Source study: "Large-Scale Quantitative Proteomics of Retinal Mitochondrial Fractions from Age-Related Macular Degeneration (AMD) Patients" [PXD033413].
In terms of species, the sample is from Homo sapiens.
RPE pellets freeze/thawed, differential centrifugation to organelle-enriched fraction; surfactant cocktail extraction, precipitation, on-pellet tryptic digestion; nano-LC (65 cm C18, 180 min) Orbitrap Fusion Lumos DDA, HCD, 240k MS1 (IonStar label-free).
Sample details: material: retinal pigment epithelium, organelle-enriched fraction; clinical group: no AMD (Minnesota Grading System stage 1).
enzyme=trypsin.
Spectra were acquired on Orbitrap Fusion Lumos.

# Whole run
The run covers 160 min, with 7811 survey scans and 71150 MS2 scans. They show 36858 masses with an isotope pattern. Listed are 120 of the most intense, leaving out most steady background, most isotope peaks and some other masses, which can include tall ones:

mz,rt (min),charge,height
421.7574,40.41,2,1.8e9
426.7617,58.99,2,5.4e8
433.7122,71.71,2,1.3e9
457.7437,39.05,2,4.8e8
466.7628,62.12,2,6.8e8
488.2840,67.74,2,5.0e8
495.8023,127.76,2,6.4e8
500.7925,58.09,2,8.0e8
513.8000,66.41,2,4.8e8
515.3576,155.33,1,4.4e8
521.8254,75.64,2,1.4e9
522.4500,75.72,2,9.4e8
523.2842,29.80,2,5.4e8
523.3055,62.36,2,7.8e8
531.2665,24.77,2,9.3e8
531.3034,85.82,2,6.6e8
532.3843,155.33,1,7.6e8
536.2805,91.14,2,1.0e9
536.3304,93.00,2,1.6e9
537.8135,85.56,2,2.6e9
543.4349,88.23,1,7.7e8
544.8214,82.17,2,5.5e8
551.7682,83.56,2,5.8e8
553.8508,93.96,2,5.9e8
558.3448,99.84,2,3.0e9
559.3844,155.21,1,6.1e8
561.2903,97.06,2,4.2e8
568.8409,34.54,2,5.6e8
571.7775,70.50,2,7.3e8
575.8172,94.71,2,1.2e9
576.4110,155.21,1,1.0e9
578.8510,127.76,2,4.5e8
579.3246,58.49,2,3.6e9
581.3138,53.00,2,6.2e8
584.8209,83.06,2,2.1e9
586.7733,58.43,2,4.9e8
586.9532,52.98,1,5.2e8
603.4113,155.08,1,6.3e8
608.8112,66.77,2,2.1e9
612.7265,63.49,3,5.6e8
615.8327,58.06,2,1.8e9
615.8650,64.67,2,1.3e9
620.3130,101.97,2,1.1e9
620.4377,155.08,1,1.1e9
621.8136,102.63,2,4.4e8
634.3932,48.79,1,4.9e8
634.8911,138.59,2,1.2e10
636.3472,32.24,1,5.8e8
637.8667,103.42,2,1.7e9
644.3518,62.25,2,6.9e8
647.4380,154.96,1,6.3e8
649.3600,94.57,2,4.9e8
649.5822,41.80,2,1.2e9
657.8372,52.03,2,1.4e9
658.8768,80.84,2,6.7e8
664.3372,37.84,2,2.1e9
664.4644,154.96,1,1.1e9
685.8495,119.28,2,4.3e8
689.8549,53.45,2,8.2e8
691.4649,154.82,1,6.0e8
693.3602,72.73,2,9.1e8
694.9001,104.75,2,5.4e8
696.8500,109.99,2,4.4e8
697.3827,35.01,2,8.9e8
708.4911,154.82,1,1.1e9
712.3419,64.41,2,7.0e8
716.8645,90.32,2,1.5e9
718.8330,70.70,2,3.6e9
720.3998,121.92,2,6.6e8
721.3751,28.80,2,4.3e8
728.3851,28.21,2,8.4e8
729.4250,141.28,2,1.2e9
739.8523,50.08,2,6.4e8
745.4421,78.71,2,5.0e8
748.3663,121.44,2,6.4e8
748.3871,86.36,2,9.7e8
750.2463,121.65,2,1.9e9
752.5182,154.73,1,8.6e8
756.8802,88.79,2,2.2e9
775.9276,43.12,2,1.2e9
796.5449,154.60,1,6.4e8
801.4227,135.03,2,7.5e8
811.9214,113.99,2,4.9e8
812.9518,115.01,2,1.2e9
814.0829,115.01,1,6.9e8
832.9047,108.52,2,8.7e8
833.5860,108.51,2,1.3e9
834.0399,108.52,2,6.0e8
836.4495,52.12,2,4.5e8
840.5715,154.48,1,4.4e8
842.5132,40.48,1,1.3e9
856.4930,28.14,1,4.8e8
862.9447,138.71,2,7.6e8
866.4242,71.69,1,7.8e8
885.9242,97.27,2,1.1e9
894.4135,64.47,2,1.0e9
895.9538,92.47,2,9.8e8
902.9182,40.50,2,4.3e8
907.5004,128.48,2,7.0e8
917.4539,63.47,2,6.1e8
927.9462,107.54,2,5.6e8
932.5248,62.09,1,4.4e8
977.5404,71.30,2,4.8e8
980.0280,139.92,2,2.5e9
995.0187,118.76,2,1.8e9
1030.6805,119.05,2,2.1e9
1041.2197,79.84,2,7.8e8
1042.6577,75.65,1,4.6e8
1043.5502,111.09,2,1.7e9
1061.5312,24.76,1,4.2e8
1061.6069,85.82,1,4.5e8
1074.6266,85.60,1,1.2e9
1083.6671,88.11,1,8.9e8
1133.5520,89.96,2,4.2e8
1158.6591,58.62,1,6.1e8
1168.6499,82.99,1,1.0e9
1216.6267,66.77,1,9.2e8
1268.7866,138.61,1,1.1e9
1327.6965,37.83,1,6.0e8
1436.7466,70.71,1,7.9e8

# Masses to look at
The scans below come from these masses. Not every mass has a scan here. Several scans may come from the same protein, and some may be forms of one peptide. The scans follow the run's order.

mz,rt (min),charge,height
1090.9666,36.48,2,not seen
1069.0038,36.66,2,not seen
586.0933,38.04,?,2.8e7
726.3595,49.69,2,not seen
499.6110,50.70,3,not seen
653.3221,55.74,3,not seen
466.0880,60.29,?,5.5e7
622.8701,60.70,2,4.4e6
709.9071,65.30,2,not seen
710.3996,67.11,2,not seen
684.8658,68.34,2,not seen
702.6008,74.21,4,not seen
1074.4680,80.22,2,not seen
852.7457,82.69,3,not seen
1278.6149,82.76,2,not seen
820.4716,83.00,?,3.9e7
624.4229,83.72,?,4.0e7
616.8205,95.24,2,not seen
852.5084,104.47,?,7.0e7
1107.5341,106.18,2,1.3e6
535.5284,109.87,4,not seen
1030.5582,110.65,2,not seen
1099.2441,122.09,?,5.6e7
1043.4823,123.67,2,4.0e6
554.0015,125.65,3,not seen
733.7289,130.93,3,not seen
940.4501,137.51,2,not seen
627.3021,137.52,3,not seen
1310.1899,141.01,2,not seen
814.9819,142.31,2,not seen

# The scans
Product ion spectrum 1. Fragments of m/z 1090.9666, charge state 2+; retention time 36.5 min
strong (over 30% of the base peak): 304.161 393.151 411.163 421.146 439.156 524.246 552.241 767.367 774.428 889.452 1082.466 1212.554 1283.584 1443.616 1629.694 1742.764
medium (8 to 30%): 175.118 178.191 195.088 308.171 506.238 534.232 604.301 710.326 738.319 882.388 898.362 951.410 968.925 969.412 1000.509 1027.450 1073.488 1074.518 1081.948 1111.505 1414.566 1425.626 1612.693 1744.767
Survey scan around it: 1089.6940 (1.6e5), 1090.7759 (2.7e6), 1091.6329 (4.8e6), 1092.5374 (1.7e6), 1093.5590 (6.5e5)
Possible identities:
  EDGHLWC(cam)ATTQDYGKDER - almost certain, 99%
Source protein: C-type mannose receptor 2 (MRC2, Q9UBG0)
Peak assignments:
175.118  y1
304.161  y2
604.301  y5
767.367  y6
882.388  y7
1111.505  y9
1212.554  y10
1283.584  y11
1443.616  y12
1629.694  y13
1742.764  y14
968.925  y16²⁺
439.156  b4
552.241  b5
738.319  b6
1414.566  b12
421.146  b4-H2O
534.232  b5-H2O
411.163  a4
524.246  a5
710.326  a6
1082.466  parent-NH3²⁺
195.088  internal GH
308.171  internal GHL

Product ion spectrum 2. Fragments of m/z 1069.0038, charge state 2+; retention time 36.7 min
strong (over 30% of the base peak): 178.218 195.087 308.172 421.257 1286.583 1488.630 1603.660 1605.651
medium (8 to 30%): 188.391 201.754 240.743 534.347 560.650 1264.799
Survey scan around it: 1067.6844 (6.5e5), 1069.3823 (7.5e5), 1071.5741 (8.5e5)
Possible identities:
  GHLLLDSDERPSPEEEEGK - highly likely, 90%
Source protein: ATP-binding cassette sub-family C member 5 (ABCC5, O15440)
Peak assignments:
1286.583  y11
1488.630  y13
1603.660  y14
195.087  b2
308.172  b3
421.257  b4
534.347  b5

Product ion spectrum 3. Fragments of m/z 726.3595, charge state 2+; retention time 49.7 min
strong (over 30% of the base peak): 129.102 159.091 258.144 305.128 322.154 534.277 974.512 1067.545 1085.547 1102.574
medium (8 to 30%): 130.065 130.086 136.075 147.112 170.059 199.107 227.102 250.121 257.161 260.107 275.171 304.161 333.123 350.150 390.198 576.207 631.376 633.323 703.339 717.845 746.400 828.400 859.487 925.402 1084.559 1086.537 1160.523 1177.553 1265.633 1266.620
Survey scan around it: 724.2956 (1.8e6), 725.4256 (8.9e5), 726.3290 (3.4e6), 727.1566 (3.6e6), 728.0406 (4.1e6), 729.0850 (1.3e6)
Possible identities:
  WYQDLDKIDQK - almost certain, 99%
Source protein: Prenylcysteine oxidase 1-like (PCYOX1L, Q8NBM8)
Peak assignments:
147.112  y1
275.171  y2
390.198  y3
631.376  y5
746.400  y6
859.487  y7
974.512  y8
1102.574  y9
1265.633  y10
633.323  y10²⁺
350.150  b2
1177.553  b9
129.102  y1-H2O
130.086  y1-NH3
257.161  y2-H2O
258.144  y2-NH3
1084.559  y9-H2O
1085.547  y9-NH3
576.207  b4-NH3
1160.523  b9-NH3
322.154  a2
717.845  parent-NH3²⁺
136.075  Y immonium
159.091  W immonium

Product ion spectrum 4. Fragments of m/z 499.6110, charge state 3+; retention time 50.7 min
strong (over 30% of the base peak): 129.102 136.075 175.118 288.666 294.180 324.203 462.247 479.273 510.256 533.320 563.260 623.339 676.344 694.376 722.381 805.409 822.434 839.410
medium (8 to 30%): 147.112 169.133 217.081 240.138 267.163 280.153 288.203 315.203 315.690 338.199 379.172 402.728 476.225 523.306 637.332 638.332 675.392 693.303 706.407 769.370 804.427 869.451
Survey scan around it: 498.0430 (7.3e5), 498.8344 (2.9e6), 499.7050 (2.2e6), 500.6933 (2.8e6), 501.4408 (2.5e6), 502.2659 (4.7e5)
Possible identities:
  KHVNPVQALSEFK - almost certain, 99%
Source protein: Catenin alpha-1 (CTNNA1, P35221)
Peak assignments:
147.112  y1
294.180  y2
510.256  y4
623.339  y5
694.376  y6
822.434  y7
479.273  b4
240.138  b4²⁺
288.666  b5²⁺
675.392  b6
338.199  b6²⁺
129.102  y1-H2O
804.427  y7-H2O
805.409  y7-NH3
462.247  b4-NH3
280.153  b5-NH3²⁺
217.081  internal SE

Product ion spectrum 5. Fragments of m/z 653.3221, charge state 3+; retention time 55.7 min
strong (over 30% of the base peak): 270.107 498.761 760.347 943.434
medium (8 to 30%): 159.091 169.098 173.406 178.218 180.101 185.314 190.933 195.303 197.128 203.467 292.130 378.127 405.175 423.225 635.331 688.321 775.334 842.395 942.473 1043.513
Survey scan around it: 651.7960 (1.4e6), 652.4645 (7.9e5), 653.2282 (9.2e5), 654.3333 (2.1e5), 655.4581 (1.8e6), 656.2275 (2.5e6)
Possible identities: no peptide assigned

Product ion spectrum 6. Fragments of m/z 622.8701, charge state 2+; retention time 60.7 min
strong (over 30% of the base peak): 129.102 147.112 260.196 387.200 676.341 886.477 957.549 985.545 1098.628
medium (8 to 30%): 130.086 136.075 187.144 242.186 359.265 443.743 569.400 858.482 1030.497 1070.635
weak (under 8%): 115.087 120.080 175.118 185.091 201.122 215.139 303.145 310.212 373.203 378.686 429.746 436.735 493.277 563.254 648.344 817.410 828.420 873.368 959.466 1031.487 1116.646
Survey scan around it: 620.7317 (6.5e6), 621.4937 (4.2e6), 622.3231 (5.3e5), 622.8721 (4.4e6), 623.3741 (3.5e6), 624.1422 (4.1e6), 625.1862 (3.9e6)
Possible identities:
  YRENLPLVLK - almost certain, 99%
Source protein: ATP-binding cassette sub-family C member 5 (ABCC5, O15440)
Peak assignments:
147.112  y1
260.196  y2
359.265  y3
569.400  y5
563.254  b4
676.341  b5
387.200  b6²⁺
886.477  b7
443.743  b7²⁺
985.545  b8
493.277  b8²⁺
1098.628  b9
129.102  y1-H2O
130.086  y1-NH3
242.186  y2-H2O
303.145  b2-NH3
378.686  b6-NH3²⁺
648.344  a5
858.482  a7
957.549  a8
1070.635  a9
310.212  internal PLV
136.075  Y immonium

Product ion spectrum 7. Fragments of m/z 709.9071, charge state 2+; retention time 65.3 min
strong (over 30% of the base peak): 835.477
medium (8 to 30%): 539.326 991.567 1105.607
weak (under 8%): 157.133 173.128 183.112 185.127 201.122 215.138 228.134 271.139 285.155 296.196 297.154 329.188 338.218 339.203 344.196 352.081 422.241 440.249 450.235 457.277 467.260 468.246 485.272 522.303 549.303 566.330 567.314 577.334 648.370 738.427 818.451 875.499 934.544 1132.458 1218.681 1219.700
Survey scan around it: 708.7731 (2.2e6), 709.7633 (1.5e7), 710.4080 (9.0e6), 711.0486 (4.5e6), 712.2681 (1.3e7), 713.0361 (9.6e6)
Possible identities:
  VTLNGVPAQPLGPR - almost certain, 99%
Source protein: Intercellular adhesion molecule 1 (ICAM1, P05362)
Peak assignments:
329.188  y3
539.326  y5
738.427  y7
835.477  y8
934.544  y9
991.567  y10
1105.607  y11
1218.681  y12
201.122  b2
485.272  b5
522.303  y5-NH3
818.451  y8-NH3
183.112  b2-H2O
296.196  b3-H2O
467.260  b5-H2O
468.246  b5-NH3
566.330  b6-H2O
567.314  b6-NH3
173.128  a2
457.277  a5
215.138  internal TL
228.134  internal LN
271.139  internal NGV
285.155  internal LNG
297.154  internal PAQ
339.203  internal QPL

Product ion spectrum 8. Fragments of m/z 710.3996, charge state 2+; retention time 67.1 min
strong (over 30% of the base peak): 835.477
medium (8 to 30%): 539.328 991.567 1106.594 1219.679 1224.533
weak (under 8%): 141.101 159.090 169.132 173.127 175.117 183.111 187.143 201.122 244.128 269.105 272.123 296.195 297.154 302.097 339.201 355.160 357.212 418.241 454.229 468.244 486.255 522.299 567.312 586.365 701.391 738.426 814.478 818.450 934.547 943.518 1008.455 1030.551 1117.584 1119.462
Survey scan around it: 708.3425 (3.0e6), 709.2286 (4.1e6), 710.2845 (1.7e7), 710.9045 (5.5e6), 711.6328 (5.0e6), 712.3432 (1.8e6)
Compared with scan 7, the neutral mass is about 0.98 Da heavier. The peaks in common include that scan's b2, y5, y7, y8, y9 and y10. Shifted by that mass: that scan's b5 to 486.255, y11 to 1106.594, y12 to 1219.679.
Possible identities:
  VTLN(deam)GVPAQPLGPR - almost certain, 99%
Source protein: Intercellular adhesion molecule 1 (ICAM1, P05362)
Peak assignments:
175.117  y1
539.328  y5
738.426  y7
835.477  y8
418.241  y8²⁺
934.547  y9
991.567  y10
1106.594  y11
1219.679  y12
201.122  b2
486.255  b5
522.299  y5-NH3
818.450  y8-NH3
183.111  b2-H2O
296.195  b3-H2O
468.244  b5-H2O
567.312  b6-H2O
173.127  a2
701.391  parent-H2O²⁺
272.123  internal N(deam)GV
297.154  internal PAQ
339.201  internal QPL

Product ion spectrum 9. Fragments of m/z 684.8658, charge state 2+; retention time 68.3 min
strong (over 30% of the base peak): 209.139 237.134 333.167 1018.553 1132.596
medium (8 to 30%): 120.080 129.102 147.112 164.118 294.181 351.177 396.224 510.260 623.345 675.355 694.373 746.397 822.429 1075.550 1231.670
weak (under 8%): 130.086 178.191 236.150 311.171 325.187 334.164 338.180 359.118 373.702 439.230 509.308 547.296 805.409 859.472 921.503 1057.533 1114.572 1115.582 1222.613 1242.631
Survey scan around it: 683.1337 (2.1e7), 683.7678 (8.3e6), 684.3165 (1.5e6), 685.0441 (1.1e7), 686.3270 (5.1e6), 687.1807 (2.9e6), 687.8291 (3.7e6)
Compared with scan 4, this peptide measures about 128.09 Da lighter. Shared peaks include that scan's y1, y2, y4, y5, y6 and y7. Shifted by that mass: scan 4's b4 to 351.177 (b3 here), b6 to 547.296 (b5 here).
Possible identities:
  HVNPVQALSEFK - almost certain, 99%
Source protein: Catenin alpha-1 (CTNNA1, P35221)
Peak assignments:
147.112  y1
294.181  y2
510.260  y4
623.345  y5
694.373  y6
822.429  y7
921.503  y8
1018.553  y9
1132.596  y10
1231.670  y11
237.134  b2
351.177  b3
547.296  b5
675.355  b6
338.180  b6²⁺
746.397  b7
373.702  b7²⁺
859.472  b8
1075.550  b10
1222.613  b11
129.102  y1-H2O
130.086  y1-NH3
805.409  y7-NH3
1114.572  y10-H2O
1115.582  y10-NH3
333.167  b3-H2O
1057.533  b10-H2O
209.139  a2
311.171  internal VNP
325.187  internal PVQ
396.224  internal PVQA
439.230  internal NPVQ
509.308  internal PVQAL
120.080  F immonium

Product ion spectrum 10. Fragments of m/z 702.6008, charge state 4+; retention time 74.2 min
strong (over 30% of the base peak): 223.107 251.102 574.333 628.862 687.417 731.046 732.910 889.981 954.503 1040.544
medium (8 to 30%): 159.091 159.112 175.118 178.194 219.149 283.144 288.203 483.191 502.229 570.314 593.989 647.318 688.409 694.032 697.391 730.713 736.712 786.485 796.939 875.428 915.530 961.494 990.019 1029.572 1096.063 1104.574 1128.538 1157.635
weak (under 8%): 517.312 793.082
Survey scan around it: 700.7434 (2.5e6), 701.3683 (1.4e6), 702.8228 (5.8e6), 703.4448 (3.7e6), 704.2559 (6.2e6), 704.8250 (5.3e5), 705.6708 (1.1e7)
Possible identities:
  SYYSVQTAEWQAHPLYGSRPTLPR - highly likely, 90%
Source protein: Prenylcysteine oxidase 1-like (PCYOX1L, Q8NBM8)
Peak assignments:
175.118  y1
628.862  y11²⁺
697.391  y12²⁺
732.910  y13²⁺
796.939  y14²⁺
889.981  y15²⁺
954.503  y16²⁺
990.019  y17²⁺
1040.544  y18²⁺
694.032  y18³⁺
1104.574  y19²⁺
736.712  y19³⁺
251.102  b2
1096.063  y19-NH3²⁺
483.191  b4-H2O
223.107  a2
159.091  W immonium

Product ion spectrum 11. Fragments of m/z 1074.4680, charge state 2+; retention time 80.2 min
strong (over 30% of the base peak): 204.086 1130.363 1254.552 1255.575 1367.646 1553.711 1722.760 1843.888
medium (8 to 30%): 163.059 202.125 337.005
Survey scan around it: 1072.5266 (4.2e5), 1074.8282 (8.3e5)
Possible identities:
  SPSC(cam)YWLGEDQVTYSEAR - about even, 60%
  none of these - about even, 40%
Source protein: C-type mannose receptor 2 (MRC2, Q9UBG0), if the peptide is right
Peak assignments:
1254.552  y11
1367.646  y12
1553.711  y13

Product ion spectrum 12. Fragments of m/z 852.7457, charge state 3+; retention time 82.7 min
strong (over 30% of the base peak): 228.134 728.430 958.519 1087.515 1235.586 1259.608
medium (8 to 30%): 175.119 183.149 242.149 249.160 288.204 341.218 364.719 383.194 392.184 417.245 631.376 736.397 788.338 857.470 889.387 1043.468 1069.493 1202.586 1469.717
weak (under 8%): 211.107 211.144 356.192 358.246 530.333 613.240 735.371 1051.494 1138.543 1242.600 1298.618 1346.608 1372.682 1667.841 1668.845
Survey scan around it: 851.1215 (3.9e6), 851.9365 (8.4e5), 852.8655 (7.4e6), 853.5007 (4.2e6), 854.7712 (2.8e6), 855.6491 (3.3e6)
Possible identities:
  LYDMQHTPTPIGDETEPTIIER - almost certain, 99%
Source protein: GATOR2 complex protein MIOS (MIOS, Q9NXC5)
Peak assignments:
175.119  y1
417.245  y3
530.333  y4
631.376  y5
728.430  y6
364.719  y6²⁺
857.470  y7
958.519  y8
1202.586  y10
1259.608  y11
1372.682  y12
735.371  y13²⁺
1667.841  y15
392.184  b3
788.338  b6
889.387  b7
249.160  a2
183.149  internal PI-CO
211.144  internal PI
383.194  internal PIGD
1668.845  y15 isotope

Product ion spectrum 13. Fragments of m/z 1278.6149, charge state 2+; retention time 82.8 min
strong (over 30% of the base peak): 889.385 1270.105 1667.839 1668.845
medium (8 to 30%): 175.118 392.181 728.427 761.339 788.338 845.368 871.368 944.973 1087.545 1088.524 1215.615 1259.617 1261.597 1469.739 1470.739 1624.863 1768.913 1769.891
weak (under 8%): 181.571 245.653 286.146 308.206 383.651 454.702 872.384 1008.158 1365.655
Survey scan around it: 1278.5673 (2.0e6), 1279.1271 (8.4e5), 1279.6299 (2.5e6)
Same neutral mass as scan 12, in a different charge state and at about the same time. The peaks in common include that scan's b3, b6, b7, y1, y6, y11 and y15.
Possible identities:
  LYDMQHTPTPIGDETEPTIIER - highly likely, 90%
Source protein: GATOR2 complex protein MIOS (MIOS, Q9NXC5)
Peak assignments:
175.118  y1
728.427  y6
1087.545  y9
1259.617  y11
1469.739  y13
1667.839  y15
1768.913  y16
392.181  b3
788.338  b6
889.385  b7
286.146  y2-H2O
944.973  y17-NH3²⁺
871.368  b7-H2O
1270.105  parent-NH3²⁺
1470.739  y13 isotope

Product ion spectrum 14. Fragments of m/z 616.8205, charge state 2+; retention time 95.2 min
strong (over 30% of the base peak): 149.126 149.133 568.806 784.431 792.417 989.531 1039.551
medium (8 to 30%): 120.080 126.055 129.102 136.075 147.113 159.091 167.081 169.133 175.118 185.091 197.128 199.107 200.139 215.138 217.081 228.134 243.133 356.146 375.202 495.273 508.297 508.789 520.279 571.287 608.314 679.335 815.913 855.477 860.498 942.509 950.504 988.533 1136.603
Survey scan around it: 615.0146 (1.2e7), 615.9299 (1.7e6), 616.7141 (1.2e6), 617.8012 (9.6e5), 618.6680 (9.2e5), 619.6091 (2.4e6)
Possible identities: unidentified

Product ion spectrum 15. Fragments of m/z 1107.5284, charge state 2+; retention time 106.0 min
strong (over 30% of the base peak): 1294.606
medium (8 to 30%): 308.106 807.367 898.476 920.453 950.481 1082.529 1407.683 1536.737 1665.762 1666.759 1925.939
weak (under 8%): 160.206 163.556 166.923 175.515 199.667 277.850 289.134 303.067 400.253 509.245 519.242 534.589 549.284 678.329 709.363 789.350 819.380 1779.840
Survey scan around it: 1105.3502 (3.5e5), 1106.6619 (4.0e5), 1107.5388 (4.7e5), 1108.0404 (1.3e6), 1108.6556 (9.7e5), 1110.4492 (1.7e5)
Possible identities:
  KC(cam)FIEEIPDETMVIGNYR - highly likely, 90%
Source protein: Transmembrane emp24 domain-containing protein 9 (TMED9, Q9BVK6)
Peak assignments:
509.245  y4
1082.529  y9
1294.606  y11
1407.683  y12
1536.737  y13
1665.762  y14
1925.939  y16
289.134  b2
549.284  b4
678.329  b5
807.367  b6
920.453  b7
789.350  b6-H2O
308.106  internal C(cam)F
519.242  internal FIEE
1666.759  y14 isotope

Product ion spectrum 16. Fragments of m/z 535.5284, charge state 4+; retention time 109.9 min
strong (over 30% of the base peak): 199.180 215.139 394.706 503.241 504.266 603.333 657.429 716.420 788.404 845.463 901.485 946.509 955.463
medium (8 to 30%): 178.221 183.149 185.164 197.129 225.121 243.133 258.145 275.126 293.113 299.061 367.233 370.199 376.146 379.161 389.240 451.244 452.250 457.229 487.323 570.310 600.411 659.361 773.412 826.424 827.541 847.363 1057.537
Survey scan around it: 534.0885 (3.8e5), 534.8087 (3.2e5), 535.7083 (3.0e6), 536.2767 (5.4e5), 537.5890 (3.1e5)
Possible identities:
  HHISIAEIYETELVDIEK - almost certain, 99%
Source protein: Alpha-soluble NSF attachment protein (NAPA, P54920)
Peak assignments:
389.240  y3
504.266  y4
603.333  y5
716.420  y6
845.463  y7
946.509  y8
275.126  b2
659.361  b6
788.404  b7
394.706  b7²⁺
901.485  b8
451.244  b8²⁺
258.145  y2-H2O
1057.537  y9-H2O
370.199  b3-H2O
457.229  b4-H2O
570.310  b5-H2O
215.139  internal EI-CO
225.121  internal EI-H2O
243.133  internal EI
293.113  internal YE

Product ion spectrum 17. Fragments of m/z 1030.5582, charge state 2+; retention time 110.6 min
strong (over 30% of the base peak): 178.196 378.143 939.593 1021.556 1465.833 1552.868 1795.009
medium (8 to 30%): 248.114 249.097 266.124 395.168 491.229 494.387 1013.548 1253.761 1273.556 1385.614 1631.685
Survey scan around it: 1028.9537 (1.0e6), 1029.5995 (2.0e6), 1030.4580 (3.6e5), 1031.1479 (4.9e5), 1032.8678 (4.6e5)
Possible identities:
  QHELSPDSNLPVQLLTIR - highly likely, 90%
Source protein: E3 ubiquitin-protein ligase TM129 (TMEM129, A0AVI4)
Peak assignments:
939.593  y8
1253.761  y11
1465.833  y13
1552.868  y14
1795.009  y16
266.124  b2
395.168  b3
248.114  b2-H2O
249.097  b2-NH3
378.143  b3-NH3
491.229  b4-NH3
1021.556  parent-H2O²⁺

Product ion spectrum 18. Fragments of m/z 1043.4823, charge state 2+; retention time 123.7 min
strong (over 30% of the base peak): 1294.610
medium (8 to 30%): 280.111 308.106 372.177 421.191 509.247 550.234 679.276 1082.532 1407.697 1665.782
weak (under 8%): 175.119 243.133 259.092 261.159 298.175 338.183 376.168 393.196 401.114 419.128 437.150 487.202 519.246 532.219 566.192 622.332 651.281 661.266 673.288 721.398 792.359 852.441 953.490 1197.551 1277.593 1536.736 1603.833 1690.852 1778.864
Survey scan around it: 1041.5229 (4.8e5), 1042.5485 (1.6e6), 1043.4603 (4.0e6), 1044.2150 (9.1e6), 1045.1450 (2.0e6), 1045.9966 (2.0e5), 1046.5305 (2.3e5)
Against scan 15, this peptide measures about 128.09 Da lighter. Recurring here: that scan's y4, y9, y11, y12, y13 and y14. Shifted by that mass: that scan's b4 to 421.191 (b3 here), b5 to 550.234 (b4 here), b6 to 679.276 (b5 here), b7 to 792.359 (b6 here).
Possible identities:
  C(cam)FIEEIPDETMVIGNYR - almost certain, 99%
Source protein: Transmembrane emp24 domain-containing protein 9 (TMED9, Q9BVK6) (or a close relative)
Peak assignments:
175.119  y1
338.183  y2
509.247  y4
622.332  y5
721.398  y6
852.441  y7
953.490  y8
1082.532  y9
1197.551  y10
1294.610  y11
1407.697  y12
1536.736  y13
1665.782  y14
1778.864  y15
308.106  b2
421.191  b3
550.234  b4
679.276  b5
792.359  b6
1277.593  y11-NH3
532.219  b4-H2O
661.266  b5-H2O
280.111  a2
393.196  a3
651.281  a5
243.133  internal IE
259.092  internal EE
261.159  internal FI
372.177  internal IEE
519.246  internal FIEE
673.288  internal PDETMV

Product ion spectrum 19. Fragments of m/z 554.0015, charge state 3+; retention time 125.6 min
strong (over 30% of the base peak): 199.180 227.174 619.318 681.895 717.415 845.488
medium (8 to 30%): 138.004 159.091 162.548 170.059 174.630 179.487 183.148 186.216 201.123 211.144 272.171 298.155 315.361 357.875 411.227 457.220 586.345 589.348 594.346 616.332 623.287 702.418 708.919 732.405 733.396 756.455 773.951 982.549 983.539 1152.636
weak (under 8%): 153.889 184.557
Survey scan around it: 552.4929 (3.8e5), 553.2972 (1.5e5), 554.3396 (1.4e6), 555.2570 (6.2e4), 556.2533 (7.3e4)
Possible identities:
  LLAPLGLHLLPYSPR - almost certain, 99%
Source protein: Battenin (CLN3, Q13286)
Peak assignments:
272.171  y2
619.318  y5
732.405  y6
845.488  y7
982.549  y8
1152.636  y10
681.895  y12²⁺
717.415  y13²⁺
773.951  y14²⁺
227.174  b2
199.180  a2
183.148  internal PL-CO
211.144  internal PL

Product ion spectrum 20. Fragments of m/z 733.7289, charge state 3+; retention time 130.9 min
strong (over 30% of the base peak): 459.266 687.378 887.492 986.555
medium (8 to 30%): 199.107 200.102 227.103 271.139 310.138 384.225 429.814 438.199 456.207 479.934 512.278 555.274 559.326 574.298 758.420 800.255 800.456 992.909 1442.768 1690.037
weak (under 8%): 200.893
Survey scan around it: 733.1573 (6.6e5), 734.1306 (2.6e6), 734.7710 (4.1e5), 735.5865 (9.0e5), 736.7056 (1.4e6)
Possible identities:
  AQALQFVPETQVSLLDNGLR - almost certain, 99%
Source protein: Cytochrome b-c1 complex subunit 1, mitochondrial (UQCRC1, P31930)
Peak assignments:
459.266  y4
574.298  y5
687.378  y6
800.456  y7
887.492  y8
986.555  y9
200.102  b2
271.139  b3
384.225  b4
512.278  b5
758.420  b7
199.107  internal PE-CO
227.103  internal PE
456.207  internal PETQ
555.274  internal PETQV

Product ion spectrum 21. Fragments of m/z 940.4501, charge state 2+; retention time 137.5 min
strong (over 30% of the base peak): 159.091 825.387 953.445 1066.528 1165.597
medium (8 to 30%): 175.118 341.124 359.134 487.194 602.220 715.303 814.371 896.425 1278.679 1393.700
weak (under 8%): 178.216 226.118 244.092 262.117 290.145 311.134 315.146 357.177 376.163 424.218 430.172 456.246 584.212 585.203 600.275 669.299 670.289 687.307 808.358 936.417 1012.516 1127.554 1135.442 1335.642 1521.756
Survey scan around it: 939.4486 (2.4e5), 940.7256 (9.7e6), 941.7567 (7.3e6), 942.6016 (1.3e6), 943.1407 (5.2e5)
Possible identities:
  DGWQDIVIGAPQYFDR - almost certain, 99%
Source protein: Integrin alpha-6 (ITGA6, P23229)
Peak assignments:
175.118  y1
290.145  y2
600.275  y4
825.387  y6
896.425  y7
953.445  y8
1066.528  y9
1165.597  y10
1278.679  y11
1393.700  y12
1521.756  y13
359.134  b3
487.194  b4
602.220  b5
715.303  b6
814.371  b7
808.358  y6-NH3
936.417  y8-NH3
341.124  b3-H2O
584.212  b5-H2O
687.307  a6
226.118  internal PQ
244.092  internal QD
315.146  internal WQ
357.177  internal QDI
430.172  internal WQD
456.246  internal QDIV
159.091  W immonium

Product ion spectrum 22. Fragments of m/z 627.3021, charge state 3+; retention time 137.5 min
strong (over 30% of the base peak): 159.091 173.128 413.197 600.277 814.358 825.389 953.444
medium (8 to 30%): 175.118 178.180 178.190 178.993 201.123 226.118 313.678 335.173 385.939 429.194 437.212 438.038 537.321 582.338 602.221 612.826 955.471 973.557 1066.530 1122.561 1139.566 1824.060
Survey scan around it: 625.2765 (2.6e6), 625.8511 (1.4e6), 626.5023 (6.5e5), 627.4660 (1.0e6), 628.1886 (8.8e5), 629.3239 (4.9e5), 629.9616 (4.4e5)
Same neutral mass as scan 21, at another charge and at about the same time. Shared peaks include scan 21's b5, y1, y4, y6, y8 and y9.
Possible identities:
  DGWQDIVIGAPQYFDR - highly likely, 90%
Source protein: Integrin alpha-6 (ITGA6, P23229)
Peak assignments:
175.118  y1
437.212  y3
600.277  y4
825.389  y6
413.197  y6²⁺
953.444  y8
1066.530  y9
602.221  b5
226.118  internal PQ
159.091  W immonium

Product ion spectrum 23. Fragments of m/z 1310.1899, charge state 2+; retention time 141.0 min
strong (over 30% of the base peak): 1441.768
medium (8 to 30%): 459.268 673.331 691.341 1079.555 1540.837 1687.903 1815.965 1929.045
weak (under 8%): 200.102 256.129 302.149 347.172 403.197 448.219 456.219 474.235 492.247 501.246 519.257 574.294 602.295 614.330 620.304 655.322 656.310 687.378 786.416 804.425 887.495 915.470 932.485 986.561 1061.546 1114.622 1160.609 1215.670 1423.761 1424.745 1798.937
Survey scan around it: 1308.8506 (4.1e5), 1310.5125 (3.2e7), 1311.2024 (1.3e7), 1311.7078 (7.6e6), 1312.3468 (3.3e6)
Relative to scan 20, this peptide measures about 420.20 Da heavier. Shared peaks include that scan's y4, y5, y6, y8 and y9. Moved by the same mass: that scan's b2 to 620.304 (b6 here), b3 to 691.341 (b7 here), b4 to 804.425 (b8 here), b5 to 932.485 (b9 here).
Possible identities:
  TATFAQALQFVPETQVSLLDNGLR - almost certain, 99%
Source protein: Cytochrome b-c1 complex subunit 1, mitochondrial (UQCRC1, P31930)
Peak assignments:
459.268  y4
574.294  y5
687.378  y6
887.495  y8
986.561  y9
1114.622  y10
1215.670  y11
1441.768  y13
1540.837  y14
1687.903  y15
1815.965  y16
1929.045  y17
492.247  b5
620.304  b6
691.341  b7
804.425  b8
932.485  b9
1079.555  b10
1423.761  y13-H2O
1424.745  y13-NH3
1798.937  y16-NH3
256.129  b3-H2O
403.197  b4-H2O
474.235  b5-H2O
602.295  b6-H2O
673.331  b7-H2O
786.416  b8-H2O
1061.546  b10-H2O
1160.609  b11-H2O
200.102  internal AQ
347.172  internal FAQ
448.219  internal TFAQ

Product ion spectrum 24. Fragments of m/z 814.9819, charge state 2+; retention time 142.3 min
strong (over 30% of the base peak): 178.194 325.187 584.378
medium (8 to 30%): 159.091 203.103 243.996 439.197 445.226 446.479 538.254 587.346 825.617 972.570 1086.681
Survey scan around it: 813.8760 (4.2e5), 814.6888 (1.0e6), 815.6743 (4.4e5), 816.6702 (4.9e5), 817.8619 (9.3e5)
Possible identities:
  TTLEVLQLFPINIK - highly likely, 90%
Source protein: E3 ubiquitin-protein ligase UBR4 (UBR4, Q5T4S7)
Peak assignments:
584.378  y5
972.570  y8
203.103  b2
445.226  b4
325.187  internal PIN

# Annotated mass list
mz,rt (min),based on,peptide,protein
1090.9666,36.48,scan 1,EDGHLWC(cam)ATTQDYGKDER,MRC2
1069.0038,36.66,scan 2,GHLLLDSDERPSPEEEEGK,ABCC5
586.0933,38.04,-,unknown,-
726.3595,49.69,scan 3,WYQDLDKIDQK,PCYOX1L
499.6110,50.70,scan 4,KHVNPVQALSEFK,CTNNA1
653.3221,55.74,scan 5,unknown,-
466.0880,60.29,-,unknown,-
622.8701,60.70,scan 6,YRENLPLVLK,ABCC5
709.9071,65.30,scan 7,VTLNGVPAQPLGPR,ICAM1
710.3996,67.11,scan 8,VTLN(deam)GVPAQPLGPR,ICAM1
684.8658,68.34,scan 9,HVNPVQALSEFK,CTNNA1
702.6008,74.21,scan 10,SYYSVQTAEWQAHPLYGSRPTLPR,PCYOX1L
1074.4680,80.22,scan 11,SPSC(cam)YWLGEDQVTYSEAR (uncertain),"MRC2, if the peptide is right"
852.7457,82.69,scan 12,LYDMQHTPTPIGDETEPTIIER,MIOS
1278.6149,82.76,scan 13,LYDMQHTPTPIGDETEPTIIER,MIOS
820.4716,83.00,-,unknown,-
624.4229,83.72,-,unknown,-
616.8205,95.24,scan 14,unknown,-
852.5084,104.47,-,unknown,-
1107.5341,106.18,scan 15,KC(cam)FIEEIPDETMVIGNYR,TMED9
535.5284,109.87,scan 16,HHISIAEIYETELVDIEK,NAPA
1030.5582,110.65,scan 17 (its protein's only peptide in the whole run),QHELSPDSNLPVQLLTIR,TMEM129 (rests on one peptide)
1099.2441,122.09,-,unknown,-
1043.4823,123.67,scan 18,C(cam)FIEEIPDETMVIGNYR,TMED9 (or a close relative)
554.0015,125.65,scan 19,LLAPLGLHLLPYSPR,CLN3
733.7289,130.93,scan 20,AQALQFVPETQVSLLDNGLR,UQCRC1
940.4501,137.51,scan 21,DGWQDIVIGAPQYFDR,ITGA6
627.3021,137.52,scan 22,DGWQDIVIGAPQYFDR,ITGA6
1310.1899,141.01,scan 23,TATFAQALQFVPETQVSLLDNGLR,UQCRC1
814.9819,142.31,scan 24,TTLEVLQLFPINIK,UBR4

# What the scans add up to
- Scans 2 and 6: 2 peptides of ATP-binding cassette sub-family C member 5 (ABCC5, O15440). These scans cover residues 547-565 and 1202-1211 of its 1437 residues.
- Scans 3 and 10: 2 peptides of Prenylcysteine oxidase 1-like (PCYOX1L, Q8NBM8). These scans cover residues 413-436 and 474-484 of its 494 residues.
- Scans 4 and 9: 2 peptides of Catenin alpha-1 (CTNNA1, P35221). These scans cover residues 889-901 of its 906 residues.
- Scans 15 and 18: 2 peptides of Transmembrane emp24 domain-containing protein 9 (TMED9, Q9BVK6). These scans cover residues 48-65 of its 235 residues. 1 of the peptides could also come from a close relative.
- Scans 20 and 23: 2 peptides of Cytochrome b-c1 complex subunit 1, mitochondrial (UQCRC1, P31930). These scans cover residues 35-58 of its 480 residues.